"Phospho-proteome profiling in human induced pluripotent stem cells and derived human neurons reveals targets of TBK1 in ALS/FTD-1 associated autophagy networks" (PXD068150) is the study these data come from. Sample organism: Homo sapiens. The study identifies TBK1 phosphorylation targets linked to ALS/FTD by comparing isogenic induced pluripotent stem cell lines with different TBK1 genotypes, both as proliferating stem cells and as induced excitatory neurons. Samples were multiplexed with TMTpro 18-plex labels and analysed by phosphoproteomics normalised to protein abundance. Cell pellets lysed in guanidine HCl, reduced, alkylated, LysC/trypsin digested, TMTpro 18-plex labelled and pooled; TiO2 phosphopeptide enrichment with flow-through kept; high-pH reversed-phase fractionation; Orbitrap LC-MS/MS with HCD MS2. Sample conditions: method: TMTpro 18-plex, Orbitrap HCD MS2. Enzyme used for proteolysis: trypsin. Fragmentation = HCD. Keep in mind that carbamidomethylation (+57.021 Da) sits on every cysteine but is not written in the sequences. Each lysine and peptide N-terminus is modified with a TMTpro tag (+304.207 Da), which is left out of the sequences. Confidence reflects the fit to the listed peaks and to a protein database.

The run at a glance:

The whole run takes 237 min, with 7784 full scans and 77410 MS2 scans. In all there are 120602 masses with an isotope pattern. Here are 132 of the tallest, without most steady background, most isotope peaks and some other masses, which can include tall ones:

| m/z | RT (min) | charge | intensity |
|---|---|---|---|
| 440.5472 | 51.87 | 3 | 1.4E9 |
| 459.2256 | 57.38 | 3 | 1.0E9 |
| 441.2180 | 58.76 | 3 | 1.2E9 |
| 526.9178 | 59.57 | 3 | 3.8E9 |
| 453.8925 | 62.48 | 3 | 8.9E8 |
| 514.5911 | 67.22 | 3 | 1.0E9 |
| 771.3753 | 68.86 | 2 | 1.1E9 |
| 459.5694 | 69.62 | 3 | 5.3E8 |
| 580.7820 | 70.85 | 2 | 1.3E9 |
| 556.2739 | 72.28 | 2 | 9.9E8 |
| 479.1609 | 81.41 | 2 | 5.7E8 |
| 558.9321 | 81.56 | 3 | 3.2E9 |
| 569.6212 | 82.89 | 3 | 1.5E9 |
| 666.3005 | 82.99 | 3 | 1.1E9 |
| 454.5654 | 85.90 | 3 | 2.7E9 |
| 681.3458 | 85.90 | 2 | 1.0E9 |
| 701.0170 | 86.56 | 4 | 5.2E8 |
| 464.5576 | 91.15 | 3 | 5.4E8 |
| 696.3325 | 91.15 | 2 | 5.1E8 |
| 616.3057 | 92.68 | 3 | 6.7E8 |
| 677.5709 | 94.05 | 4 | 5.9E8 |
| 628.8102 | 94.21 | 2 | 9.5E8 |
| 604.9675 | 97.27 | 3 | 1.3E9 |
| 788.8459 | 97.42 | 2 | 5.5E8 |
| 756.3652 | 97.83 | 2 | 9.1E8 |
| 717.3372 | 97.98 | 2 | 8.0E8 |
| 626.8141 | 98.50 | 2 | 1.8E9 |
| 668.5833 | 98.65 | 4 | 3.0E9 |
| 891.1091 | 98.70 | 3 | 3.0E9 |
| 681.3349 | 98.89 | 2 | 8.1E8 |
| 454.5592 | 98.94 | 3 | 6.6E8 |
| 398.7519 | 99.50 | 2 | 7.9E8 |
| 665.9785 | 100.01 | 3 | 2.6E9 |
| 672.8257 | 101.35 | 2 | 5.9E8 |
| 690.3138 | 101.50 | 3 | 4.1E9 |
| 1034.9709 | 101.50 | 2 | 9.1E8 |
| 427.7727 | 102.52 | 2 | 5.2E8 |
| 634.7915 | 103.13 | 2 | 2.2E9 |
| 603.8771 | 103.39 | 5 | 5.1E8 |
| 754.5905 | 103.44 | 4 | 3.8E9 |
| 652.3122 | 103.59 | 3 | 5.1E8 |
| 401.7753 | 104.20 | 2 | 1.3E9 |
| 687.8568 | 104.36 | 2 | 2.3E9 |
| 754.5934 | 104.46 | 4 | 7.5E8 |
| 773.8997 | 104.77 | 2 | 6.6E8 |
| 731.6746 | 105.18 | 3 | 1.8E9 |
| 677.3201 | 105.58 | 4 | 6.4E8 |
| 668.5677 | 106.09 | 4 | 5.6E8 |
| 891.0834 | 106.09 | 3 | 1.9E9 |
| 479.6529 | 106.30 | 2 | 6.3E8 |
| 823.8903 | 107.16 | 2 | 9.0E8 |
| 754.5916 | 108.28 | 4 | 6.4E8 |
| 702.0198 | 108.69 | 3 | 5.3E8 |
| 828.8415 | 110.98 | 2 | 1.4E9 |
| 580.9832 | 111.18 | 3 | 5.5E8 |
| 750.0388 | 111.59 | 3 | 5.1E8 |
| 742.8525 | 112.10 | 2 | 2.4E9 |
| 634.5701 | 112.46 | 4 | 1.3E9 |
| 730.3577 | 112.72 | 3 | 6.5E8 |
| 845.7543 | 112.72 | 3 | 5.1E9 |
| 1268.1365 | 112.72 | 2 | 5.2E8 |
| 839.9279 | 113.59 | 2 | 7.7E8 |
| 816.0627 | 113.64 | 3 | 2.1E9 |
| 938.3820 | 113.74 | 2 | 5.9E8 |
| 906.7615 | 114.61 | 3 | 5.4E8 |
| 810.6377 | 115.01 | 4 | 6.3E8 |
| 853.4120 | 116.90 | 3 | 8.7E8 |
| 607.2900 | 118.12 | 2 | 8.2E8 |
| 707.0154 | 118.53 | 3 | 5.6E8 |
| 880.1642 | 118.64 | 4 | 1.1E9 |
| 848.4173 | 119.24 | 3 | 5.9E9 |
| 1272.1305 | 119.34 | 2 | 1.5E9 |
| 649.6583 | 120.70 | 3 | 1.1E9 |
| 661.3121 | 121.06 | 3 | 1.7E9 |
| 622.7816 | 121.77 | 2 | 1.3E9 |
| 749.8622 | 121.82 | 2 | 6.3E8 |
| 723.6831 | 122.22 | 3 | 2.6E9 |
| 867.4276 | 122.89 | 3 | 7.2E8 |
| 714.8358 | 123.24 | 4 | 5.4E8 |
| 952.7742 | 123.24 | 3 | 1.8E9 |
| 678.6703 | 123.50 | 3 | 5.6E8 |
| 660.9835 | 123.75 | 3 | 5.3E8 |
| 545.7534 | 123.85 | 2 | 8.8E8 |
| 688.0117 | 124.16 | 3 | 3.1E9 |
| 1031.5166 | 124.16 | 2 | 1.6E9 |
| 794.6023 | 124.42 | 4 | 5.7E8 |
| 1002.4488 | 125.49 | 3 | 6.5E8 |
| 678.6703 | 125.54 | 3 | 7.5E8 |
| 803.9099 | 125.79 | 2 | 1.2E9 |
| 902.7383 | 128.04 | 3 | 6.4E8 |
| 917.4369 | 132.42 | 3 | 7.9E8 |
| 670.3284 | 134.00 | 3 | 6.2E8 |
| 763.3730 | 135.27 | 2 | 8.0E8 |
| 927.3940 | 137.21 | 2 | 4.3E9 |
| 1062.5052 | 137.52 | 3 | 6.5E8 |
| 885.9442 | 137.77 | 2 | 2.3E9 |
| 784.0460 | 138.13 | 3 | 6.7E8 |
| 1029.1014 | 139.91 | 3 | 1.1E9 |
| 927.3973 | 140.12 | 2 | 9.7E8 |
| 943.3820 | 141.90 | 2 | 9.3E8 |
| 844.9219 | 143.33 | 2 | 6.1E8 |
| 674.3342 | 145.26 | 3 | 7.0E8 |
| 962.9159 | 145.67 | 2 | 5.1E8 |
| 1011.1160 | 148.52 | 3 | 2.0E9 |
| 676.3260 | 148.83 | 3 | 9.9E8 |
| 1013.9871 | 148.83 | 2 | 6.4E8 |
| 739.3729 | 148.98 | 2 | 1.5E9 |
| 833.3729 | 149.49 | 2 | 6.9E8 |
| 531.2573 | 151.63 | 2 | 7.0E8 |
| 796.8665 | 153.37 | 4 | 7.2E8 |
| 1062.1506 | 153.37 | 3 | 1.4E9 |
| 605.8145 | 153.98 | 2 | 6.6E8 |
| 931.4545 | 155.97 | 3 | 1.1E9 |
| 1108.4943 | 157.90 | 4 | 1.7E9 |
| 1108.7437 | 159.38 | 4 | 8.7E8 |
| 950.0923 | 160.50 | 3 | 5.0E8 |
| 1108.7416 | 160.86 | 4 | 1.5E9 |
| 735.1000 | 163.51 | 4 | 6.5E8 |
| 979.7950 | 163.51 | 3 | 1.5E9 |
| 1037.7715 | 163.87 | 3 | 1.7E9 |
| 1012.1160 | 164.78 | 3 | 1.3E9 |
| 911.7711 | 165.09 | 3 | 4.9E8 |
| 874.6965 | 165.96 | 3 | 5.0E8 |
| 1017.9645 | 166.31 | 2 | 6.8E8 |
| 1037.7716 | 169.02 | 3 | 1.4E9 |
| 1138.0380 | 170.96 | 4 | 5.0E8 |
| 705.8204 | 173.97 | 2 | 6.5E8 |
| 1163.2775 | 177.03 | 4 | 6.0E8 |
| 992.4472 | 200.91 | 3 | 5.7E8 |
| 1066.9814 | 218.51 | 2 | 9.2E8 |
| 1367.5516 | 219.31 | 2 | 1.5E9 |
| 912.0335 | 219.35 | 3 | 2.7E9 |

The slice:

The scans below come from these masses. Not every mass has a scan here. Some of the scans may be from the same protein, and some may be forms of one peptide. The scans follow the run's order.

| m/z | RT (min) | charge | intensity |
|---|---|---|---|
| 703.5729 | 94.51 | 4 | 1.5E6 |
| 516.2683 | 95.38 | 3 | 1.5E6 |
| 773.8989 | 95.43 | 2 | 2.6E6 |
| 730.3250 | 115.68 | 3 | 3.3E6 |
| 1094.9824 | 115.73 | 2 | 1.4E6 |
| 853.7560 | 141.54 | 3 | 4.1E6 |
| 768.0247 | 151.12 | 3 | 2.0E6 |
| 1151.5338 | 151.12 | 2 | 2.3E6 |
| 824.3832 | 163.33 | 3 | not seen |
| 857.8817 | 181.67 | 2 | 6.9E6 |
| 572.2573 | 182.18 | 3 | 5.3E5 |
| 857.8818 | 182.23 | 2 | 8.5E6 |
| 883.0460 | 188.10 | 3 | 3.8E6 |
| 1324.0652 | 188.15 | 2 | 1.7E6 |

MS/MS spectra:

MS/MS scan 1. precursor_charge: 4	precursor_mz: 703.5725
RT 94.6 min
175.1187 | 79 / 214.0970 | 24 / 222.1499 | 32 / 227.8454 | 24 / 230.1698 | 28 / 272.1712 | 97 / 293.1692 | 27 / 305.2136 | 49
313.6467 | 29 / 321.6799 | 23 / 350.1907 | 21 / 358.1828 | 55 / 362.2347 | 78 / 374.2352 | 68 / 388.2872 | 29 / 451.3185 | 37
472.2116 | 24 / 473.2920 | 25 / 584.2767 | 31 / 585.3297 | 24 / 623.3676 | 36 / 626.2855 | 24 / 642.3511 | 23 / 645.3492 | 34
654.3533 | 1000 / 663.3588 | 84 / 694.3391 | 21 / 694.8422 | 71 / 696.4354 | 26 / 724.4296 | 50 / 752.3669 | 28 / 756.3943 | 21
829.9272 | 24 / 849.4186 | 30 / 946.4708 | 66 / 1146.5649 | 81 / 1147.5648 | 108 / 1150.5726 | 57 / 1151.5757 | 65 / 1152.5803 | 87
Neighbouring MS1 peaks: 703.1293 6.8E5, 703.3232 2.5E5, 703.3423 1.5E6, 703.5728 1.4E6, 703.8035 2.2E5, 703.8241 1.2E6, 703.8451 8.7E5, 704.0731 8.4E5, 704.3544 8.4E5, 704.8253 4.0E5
Candidate sequences:
1) S(ph)PGGGGGGGSGNDNNQAATKS(ph)PR | likely, 80%
2) S(ph)PGGGGGGGSGNDNNQAAT(ph)KSPR | unlikely, 10%
Too few site-determining ions to place the modification firmly.
Protein: CREB/ATF bZIP transcription factor (CREBZF, Q9NS37)
Ion assignments (best match): 272.1712 is y2 | 175.1187 is y1 | 305.2136 is tag ion | 473.2920 is y6-H3PO4^2 | 829.9272 is y13-H3PO4^2 | 585.3297 is b4-H3PO4 | 472.2116 is b1 | 626.2855 is b3 | 642.3511 is b5-H3PO4 | 756.3943 is b7-H3PO4

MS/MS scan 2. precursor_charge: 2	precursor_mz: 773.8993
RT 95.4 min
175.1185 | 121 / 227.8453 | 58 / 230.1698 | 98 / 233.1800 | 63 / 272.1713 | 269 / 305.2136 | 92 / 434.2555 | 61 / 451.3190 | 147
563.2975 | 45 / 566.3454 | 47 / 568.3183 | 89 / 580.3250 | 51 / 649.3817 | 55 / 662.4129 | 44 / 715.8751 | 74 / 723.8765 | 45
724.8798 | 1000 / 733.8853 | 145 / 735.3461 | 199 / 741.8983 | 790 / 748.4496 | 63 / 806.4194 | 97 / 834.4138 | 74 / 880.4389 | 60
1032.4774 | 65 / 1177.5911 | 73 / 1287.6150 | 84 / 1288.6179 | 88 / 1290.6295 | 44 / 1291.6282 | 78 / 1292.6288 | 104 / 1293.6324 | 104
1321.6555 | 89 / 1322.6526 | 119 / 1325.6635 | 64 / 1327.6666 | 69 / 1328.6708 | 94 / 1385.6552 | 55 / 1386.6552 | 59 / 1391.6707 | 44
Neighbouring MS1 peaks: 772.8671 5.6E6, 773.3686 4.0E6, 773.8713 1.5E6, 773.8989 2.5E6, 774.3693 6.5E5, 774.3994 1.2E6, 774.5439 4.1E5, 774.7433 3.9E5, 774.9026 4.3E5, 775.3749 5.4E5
Candidate sequences:
1) EEGDVM(ox)DK | probable, 90%
Protein: Pumilio homolog 1 (PUM1, Q14671)
Ion assignments: 741.8983 is prec-CH4SO^2 | 735.3461 is b4 | 451.3190 is y1 | 806.4194 is a5 | 305.2136 is tag ion | 834.4138 is b5 | 1032.4774 is b7-CH4SO | 748.4496 is y4-CH4SO | 434.2555 is b1 | 649.3817 is y3-CH4SO | 566.3454 is y2 | 563.2975 is b2

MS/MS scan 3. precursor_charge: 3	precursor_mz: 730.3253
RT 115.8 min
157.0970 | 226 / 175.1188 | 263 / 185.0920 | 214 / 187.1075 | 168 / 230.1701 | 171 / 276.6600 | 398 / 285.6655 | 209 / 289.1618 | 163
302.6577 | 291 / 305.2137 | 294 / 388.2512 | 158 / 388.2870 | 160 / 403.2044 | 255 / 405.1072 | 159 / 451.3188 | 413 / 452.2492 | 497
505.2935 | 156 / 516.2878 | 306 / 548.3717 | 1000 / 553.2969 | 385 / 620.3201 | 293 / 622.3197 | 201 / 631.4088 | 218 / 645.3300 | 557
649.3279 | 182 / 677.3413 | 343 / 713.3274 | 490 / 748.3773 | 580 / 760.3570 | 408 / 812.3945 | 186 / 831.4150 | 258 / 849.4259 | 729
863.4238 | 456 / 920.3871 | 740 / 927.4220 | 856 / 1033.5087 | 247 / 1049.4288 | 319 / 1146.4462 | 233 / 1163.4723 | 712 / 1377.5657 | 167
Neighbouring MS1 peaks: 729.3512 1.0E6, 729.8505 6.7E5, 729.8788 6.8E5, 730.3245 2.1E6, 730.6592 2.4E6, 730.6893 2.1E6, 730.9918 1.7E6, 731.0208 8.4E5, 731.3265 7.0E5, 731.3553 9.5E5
Candidate sequences:
1) M(ox)TCVDVNECDELNNR | confident, 99%
Protein: Latent-transforming growth factor beta-binding protein 1 (LTBP1, Q14766)
Ion assignments: 927.4220 is b5 | 920.3871 is y7 | 1163.4723 is y9 | 645.3300 is y5 | 452.2492 is b1 | 713.3274 is b3 | 863.4238 is b5-CH4SO | 760.3570 is y6 | 553.2969 is b2 | 1049.4288 is y8 | 516.2878 is y4 | 305.2137 is tag ion | 175.1188 is y1 | 403.2044 is y3 | 1146.4462 is y9-NH3 | 812.3945 is b4 | 649.3279 is b3-CH4SO | 1377.5657 is y11 | 289.1618 is y2 | 405.1072 is internal ECD

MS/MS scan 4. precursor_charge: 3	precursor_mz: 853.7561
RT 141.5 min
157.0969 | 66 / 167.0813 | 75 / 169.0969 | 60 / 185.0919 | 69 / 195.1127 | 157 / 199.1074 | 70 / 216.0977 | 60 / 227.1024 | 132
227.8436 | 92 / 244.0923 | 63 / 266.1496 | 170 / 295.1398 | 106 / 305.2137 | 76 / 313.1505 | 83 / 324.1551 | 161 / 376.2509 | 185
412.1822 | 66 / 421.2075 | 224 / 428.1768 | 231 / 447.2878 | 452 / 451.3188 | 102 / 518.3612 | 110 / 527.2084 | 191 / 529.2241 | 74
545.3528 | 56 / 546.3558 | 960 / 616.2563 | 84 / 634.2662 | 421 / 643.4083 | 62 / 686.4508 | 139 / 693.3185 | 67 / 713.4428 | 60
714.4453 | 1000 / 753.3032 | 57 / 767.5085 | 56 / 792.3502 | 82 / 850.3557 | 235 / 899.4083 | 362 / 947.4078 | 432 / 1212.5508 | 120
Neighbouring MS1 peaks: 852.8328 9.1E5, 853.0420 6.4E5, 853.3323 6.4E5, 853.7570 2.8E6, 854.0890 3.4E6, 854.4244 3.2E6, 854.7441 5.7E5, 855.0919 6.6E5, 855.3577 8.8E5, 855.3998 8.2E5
Candidate sequences:
1) AAVPAPPPEPEGQDPPAPSQDTS | probable, 90%
Protein: Biorientation of chromosomes in cell division protein 1 (BOD1, Q96IK1)
Ion assignments: 714.4453 is b5 | 546.3558 is b3 | 447.2878 is b2 | 634.2662 is y6 | 899.4083 is y9 | 428.1768 is internal PSQD | 421.2075 is internal PPPE | 527.2084 is internal PEGQD | 376.2509 is b1 | 266.1496 is internal PAP | 324.1551 is internal PPE | 195.1127 is internal PP | 686.4508 is a5 | 227.1024 is internal PE | 518.3612 is a3 | 295.1398 is internal PSQ-H2O | 616.2563 is y6-H2O | 313.1505 is internal PSQ | 305.2137 is tag ion | 167.0813 is internal PS-H2O | 529.2241 is internal PSQDT | 199.1074 is internal PE-CO | 185.0919 is internal PS | 412.1822 is internal PEGQ | 157.0969 is internal PS-CO | 244.0923 is internal QD | 643.4083 is b4 | 169.0969 is internal PA | 216.0977 is internal SQ

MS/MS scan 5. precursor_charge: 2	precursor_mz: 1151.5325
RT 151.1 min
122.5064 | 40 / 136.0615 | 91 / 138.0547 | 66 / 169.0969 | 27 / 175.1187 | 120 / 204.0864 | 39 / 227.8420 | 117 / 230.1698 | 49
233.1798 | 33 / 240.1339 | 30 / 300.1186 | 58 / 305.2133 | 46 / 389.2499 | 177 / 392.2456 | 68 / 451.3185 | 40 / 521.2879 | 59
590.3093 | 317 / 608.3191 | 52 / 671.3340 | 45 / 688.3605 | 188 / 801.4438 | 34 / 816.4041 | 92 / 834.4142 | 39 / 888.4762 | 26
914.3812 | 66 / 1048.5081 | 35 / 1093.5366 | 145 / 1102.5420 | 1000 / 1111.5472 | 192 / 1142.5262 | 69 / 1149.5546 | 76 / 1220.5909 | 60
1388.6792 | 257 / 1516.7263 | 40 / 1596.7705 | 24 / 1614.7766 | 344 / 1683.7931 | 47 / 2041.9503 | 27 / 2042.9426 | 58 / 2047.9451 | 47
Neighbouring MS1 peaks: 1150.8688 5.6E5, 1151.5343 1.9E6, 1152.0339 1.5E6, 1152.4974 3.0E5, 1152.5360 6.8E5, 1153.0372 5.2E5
Candidate sequences:
1) SES(ph)PEPAATCSLPSDLTR | confident, 99%
Protein: CREB/ATF bZIP transcription factor (CREBZF, Q9NS37)
Ion assignments: 1102.5420 is prec-H3PO4^2 | 1614.7766 is y15 | 590.3093 is b3-H3PO4 | 1388.6792 is y13 | 688.3605 is y6 | 389.2499 is y3 | 175.1187 is y1 | 816.4041 is b5-H3PO4 | 1149.5546 is y10 | 1142.5262 is prec-H2O^2 | 392.2456 is b1 | 914.3812 is b5 | 1220.5909 is y11 | 521.2879 is b2 | 300.1186 is internal PSD | 1683.7931 is y16-H3PO4 | 305.2133 is tag ion | 671.3340 is y6-NH3 | 1516.7263 is b12-H3PO4 | 1048.5081 is y9 | 801.4438 is y7 | 240.1339 is internal PAA | 169.0969 is internal PA | 888.4762 is y8 | 1596.7705 is y15-H2O

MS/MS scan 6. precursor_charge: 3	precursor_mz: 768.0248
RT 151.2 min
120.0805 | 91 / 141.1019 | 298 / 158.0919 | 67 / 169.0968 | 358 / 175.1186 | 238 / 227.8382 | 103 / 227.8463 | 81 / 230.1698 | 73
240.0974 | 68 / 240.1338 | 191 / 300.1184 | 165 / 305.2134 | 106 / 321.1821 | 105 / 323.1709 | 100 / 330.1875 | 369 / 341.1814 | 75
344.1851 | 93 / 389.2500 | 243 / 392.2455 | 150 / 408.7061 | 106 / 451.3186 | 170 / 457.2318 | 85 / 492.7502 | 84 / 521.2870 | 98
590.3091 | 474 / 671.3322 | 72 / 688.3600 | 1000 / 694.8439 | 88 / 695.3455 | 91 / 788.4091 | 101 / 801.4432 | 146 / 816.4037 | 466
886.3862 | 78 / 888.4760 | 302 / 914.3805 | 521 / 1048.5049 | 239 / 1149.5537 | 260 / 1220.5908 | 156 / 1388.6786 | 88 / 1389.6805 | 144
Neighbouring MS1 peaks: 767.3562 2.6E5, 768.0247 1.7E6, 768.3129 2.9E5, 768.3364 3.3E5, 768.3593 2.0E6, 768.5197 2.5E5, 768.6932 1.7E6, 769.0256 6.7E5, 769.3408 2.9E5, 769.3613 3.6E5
The same neutral mass as scan 5, in a different charge state and at about the same time. The peaks in common include that scan's y3, y6, y7, y8, y9, y10, y11 and y13.
Candidate sequences:
1) SES(ph)PEPAATCSLPSDLTR | confident, 99%
Protein: CREB/ATF bZIP transcription factor (CREBZF, Q9NS37)
Ion assignments: 688.3600 is y6 | 914.3805 is b5 | 590.3091 is b3-H3PO4 | 816.4037 is b5-H3PO4 | 169.0968 is internal PA | 888.4760 is y8 | 141.1019 is internal PA-CO | 1149.5537 is y10 | 389.2500 is y3 | 1048.5049 is y9 | 175.1186 is y1 | 240.1338 is internal PAA | 300.1184 is internal PSD | 1220.5908 is y11 | 392.2455 is b1 | 801.4432 is y7 | 1389.6805 is y13 isotope | 305.2134 is tag ion | 521.2870 is b2 | 695.3455 is y13^2 isotope | 694.8439 is y13^2 | 1388.6786 is y13 | 886.3862 is a5 | 341.1814 is internal PAAT | 671.3322 is y6-NH3 | 158.0919 is y1-NH3

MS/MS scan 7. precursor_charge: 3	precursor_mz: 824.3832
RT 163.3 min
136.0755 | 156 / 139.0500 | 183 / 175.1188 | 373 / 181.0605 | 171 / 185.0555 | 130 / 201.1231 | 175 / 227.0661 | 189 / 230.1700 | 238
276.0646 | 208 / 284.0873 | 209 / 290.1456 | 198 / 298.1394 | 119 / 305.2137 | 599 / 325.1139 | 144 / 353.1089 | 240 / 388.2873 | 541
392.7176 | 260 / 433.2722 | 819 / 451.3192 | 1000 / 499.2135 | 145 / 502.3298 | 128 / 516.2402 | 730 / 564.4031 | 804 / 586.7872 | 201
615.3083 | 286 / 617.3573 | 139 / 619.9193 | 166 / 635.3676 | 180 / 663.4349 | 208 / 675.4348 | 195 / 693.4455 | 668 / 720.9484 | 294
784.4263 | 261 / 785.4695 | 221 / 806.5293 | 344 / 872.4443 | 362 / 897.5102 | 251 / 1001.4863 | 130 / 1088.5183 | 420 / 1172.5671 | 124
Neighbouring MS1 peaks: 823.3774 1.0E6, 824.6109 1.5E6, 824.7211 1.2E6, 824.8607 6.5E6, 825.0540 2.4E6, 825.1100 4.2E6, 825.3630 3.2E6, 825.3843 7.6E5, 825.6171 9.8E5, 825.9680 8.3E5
Candidate sequences:
1) QPS(ph)GAGLCDISEGTVVPEDR | confident, 99%
Protein: Syntaxin-binding protein 5 (STXBP5, Q5T5C0)
Ion assignments: 433.2722 is b1 | 516.2402 is y4 | 305.2137 is tag ion | 1088.5183 is y10 | 175.1188 is y1 | 872.4443 is y8 | 615.3083 is y5 | 784.4263 is b6-H3PO4 | 897.5102 is b7-H3PO4 | 290.1456 is y2 | 499.2135 is y4-NH3 | 1001.4863 is y9 | 502.3298 is a2 | 1172.5671 is b9-H3PO4

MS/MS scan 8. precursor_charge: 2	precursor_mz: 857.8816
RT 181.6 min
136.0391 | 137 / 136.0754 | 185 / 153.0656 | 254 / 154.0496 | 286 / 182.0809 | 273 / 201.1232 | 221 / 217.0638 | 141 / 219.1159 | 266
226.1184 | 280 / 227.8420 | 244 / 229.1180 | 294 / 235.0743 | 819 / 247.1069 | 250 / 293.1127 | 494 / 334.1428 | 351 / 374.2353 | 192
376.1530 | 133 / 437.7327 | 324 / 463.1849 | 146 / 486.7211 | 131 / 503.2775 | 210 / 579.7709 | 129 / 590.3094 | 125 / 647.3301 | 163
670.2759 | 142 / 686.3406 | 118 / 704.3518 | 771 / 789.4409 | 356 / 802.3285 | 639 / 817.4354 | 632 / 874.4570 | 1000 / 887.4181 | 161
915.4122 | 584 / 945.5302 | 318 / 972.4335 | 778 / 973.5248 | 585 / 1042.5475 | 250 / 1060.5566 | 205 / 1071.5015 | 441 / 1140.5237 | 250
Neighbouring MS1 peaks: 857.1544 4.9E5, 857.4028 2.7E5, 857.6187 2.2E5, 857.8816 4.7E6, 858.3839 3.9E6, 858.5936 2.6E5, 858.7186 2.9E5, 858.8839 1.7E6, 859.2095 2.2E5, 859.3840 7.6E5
Candidate sequences:
1) S(ph)ESGGLGVSM(ox)VEY | probable, 90%
2) SES(ph)GGLGVSM(ox)VEY | unlikely, 5%
Too few site-determining ions to place the modification firmly.
Protein: Pumilio homolog 1 (PUM1, Q14671) (or a close relative)
Ion assignments (best match): 874.4570 is b7-H3PO4 | 235.0743 is internal SM(ox) | 972.4335 is b7 | 704.3518 is b5-H3PO4 | 802.3285 is b5 | 817.4354 is b6-H3PO4 | 973.5248 is b8-H3PO4 | 915.4122 is b6 | 293.1127 is y2-H2O | 1071.5015 is b8 | 334.1428 is internal VSM(ox) | 229.1180 is internal VE | 182.0809 is y1 | 1140.5237 is b9-H2O | 201.1232 is internal VE-CO | 503.2775 is b2-H3PO4 | 1060.5566 is b9-H3PO4 | 136.0754 is imm Y | 647.3301 is b4-H3PO4 | 887.4181 is a6 | 463.1849 is internal SM(ox)VE | 670.2759 is b3-H2O | 217.0638 is internal SM(ox)-H2O | 376.1530 is internal M(ox)VE | 590.3094 is b3-H3PO4

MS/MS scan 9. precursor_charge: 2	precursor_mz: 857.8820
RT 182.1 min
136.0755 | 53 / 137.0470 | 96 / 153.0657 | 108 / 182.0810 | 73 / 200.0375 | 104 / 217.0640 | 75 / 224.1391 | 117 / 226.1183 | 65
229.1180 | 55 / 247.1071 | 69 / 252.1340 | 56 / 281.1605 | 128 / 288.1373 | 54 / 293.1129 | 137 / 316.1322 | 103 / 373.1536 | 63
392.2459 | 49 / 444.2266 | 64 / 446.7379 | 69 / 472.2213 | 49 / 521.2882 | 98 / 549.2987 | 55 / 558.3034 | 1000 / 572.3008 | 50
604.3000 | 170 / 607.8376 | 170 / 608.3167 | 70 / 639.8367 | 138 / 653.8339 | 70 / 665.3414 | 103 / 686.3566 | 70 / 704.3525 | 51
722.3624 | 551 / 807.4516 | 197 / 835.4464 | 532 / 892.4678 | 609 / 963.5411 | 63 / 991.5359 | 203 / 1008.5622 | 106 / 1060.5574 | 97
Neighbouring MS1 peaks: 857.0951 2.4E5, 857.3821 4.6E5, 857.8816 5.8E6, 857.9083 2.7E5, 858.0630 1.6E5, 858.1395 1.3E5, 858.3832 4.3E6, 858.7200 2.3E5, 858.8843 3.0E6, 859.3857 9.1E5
Candidate sequences:
1) SESGGLGVS(ph)M(ox)VEY | confident, 99%
Protein: Pumilio homolog 1 (PUM1, Q14671) (or a close relative)
Ion assignments: 892.4678 is b7 | 722.3624 is b5 | 835.4464 is b6 | 991.5359 is b8 | 807.4516 is a6 | 293.1129 is y2-H2O | 665.3414 is b4 | 521.2882 is b2 | 1060.5574 is b9-H3PO4 | 182.0810 is y1 | 608.3167 is b3 | 963.5411 is a8 | 229.1180 is internal VE | 136.0755 is imm Y | 704.3525 is b5-H2O | 392.2459 is b1

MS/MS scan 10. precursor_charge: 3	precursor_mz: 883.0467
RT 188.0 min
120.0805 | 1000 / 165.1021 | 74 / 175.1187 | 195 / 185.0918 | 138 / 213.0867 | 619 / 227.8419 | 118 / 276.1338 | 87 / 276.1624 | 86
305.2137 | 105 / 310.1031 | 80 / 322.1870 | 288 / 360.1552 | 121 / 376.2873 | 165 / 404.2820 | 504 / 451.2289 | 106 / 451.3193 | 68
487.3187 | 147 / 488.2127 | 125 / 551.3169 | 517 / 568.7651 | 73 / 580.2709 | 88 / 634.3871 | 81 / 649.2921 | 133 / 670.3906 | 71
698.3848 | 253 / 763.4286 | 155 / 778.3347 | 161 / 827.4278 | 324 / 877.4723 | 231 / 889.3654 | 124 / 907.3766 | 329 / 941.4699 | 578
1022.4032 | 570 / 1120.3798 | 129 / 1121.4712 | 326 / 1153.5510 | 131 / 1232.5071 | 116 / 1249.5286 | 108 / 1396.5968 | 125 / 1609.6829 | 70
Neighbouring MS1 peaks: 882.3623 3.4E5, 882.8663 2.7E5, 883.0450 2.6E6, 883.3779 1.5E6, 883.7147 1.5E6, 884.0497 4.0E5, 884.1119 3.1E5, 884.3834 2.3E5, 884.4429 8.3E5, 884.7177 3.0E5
Candidate sequences:
1) VM(ox)FENPDFQVDEES(ph)EEFR | confident, 99%
Protein: Nucleolar protein 10 (NOL10, Q9BSC4)
Ion assignments: 120.0805 is imm F | 213.0867 is internal PD | 941.4699 is b5 | 1022.4032 is y8-H3PO4 | 551.3169 is b2 | 404.2820 is b1 | 907.3766 is y7-H3PO4 | 1121.4712 is y9-H3PO4 | 827.4278 is b4 | 322.1870 is y2 | 698.3848 is b3 | 877.4723 is b5-CH4SO | 175.1187 is y1 | 376.2873 is a1 | 778.3347 is y6-H3PO4 | 763.4286 is b4-CH4SO | 487.3187 is b2-CH4SO | 185.0918 is internal PD-CO | 649.2921 is y5-H3PO4 | 1153.5510 is b7 | 1120.3798 is y8 | 488.2127 is internal FENP | 1396.5968 is y11-H3PO4 | 360.1552 is internal PDF | 1249.5286 is y10-H3PO4 | 451.2289 is y3 | 305.2137 is tag ion | 580.2709 is y4 | 276.1338 is internal FQ | 634.3871 is b3-CH4SO | 670.3906 is a3

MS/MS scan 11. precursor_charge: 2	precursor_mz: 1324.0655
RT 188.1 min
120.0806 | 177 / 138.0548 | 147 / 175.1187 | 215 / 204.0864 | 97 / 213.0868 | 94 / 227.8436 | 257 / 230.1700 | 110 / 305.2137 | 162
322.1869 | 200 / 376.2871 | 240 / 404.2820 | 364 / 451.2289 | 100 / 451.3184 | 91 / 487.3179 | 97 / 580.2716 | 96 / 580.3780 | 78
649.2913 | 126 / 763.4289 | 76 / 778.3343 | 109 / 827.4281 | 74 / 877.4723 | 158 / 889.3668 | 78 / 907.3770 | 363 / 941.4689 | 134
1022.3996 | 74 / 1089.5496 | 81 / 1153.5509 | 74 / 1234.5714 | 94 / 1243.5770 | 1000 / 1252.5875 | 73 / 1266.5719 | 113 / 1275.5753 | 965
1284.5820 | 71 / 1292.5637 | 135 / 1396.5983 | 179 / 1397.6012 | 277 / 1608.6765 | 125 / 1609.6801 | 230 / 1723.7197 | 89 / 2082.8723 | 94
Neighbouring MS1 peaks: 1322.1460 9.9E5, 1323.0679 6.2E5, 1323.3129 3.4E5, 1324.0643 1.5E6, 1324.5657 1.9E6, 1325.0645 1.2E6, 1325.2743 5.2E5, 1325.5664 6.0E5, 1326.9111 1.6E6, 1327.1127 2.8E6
The same neutral mass as scan 10, in a different charge state and at about the same time. The peaks in common include scan 10's b1, b4, b5, b7, y1, y2, y3 and y4.
Candidate sequences:
1) VM(ox)FENPDFQVDEES(ph)EEFR | confident, 99%
Protein: Nucleolar protein 10 (NOL10, Q9BSC4)
Ion assignments: 404.2820 is b1 | 907.3770 is y7-H3PO4 | 1397.6012 is y11-H3PO4 isotope | 376.2871 is a1 | 1609.6801 is y13-H3PO4 isotope | 175.1187 is y1 | 322.1869 is y2 | 1396.5983 is y11-H3PO4 | 120.0806 is imm F | 305.2137 is tag ion | 877.4723 is b5-CH4SO | 941.4689 is b5 | 649.2913 is y5-H3PO4 | 1608.6765 is y13-H3PO4 | 778.3343 is y6-H3PO4 | 451.2289 is y3 | 487.3179 is b2-CH4SO | 580.2716 is y4 | 1089.5496 is b7-CH4SO | 763.4289 is b4-CH4SO | 1153.5509 is b7 | 1022.3996 is y8-H3PO4 | 827.4281 is b4

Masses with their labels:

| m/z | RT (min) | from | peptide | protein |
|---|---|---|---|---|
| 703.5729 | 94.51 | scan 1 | S(ph)PGGGGGGGSGNDNNQAATKS(ph)PR (site uncertain) | CREBZF |
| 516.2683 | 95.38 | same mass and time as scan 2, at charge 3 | EEGDVM(ox)DK | PUM1 |
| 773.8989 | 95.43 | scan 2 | EEGDVM(ox)DK | PUM1 |
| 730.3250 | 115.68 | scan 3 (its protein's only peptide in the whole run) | M(ox)TCVDVNECDELNNR | LTBP1 (rests on one peptide) |
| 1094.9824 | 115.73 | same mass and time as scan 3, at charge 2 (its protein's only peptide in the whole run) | M(ox)TCVDVNECDELNNR | LTBP1 (rests on one peptide) |
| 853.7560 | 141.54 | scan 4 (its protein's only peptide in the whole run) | AAVPAPPPEPEGQDPPAPSQDTS | BOD1 (rests on one peptide) |
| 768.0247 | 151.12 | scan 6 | SES(ph)PEPAATCSLPSDLTR | CREBZF |
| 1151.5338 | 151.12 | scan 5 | SES(ph)PEPAATCSLPSDLTR | CREBZF |
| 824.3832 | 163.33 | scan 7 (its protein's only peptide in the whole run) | QPS(ph)GAGLCDISEGTVVPEDR | STXBP5 (rests on one peptide) |
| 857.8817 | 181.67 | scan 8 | S(ph)ESGGLGVSM(ox)VEY (site uncertain) | PUM1 (or a close relative) |
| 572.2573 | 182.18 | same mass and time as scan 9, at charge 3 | SESGGLGVS(ph)M(ox)VEY | PUM1 (or a close relative) |
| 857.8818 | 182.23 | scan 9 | SESGGLGVS(ph)M(ox)VEY | PUM1 (or a close relative) |
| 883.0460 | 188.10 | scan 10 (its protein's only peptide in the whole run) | VM(ox)FENPDFQVDEES(ph)EEFR | NOL10 (rests on one peptide) |
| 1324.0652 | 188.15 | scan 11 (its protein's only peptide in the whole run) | VM(ox)FENPDFQVDEES(ph)EEFR | NOL10 (rests on one peptide) |

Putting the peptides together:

- Scans 1, 5 and 6: 2 peptides of CREB/ATF bZIP transcription factor (CREBZF, Q9NS37). These scans cover residues 20-37 and 189-211 of its 354 residues.
- Scans 2, 8 and 9: 2 peptides of Pumilio homolog 1 (PUM1, Q14671). These scans cover residues 212-224 and 271-278 of its 1186 residues. 1 of the peptides could also come from a close relative.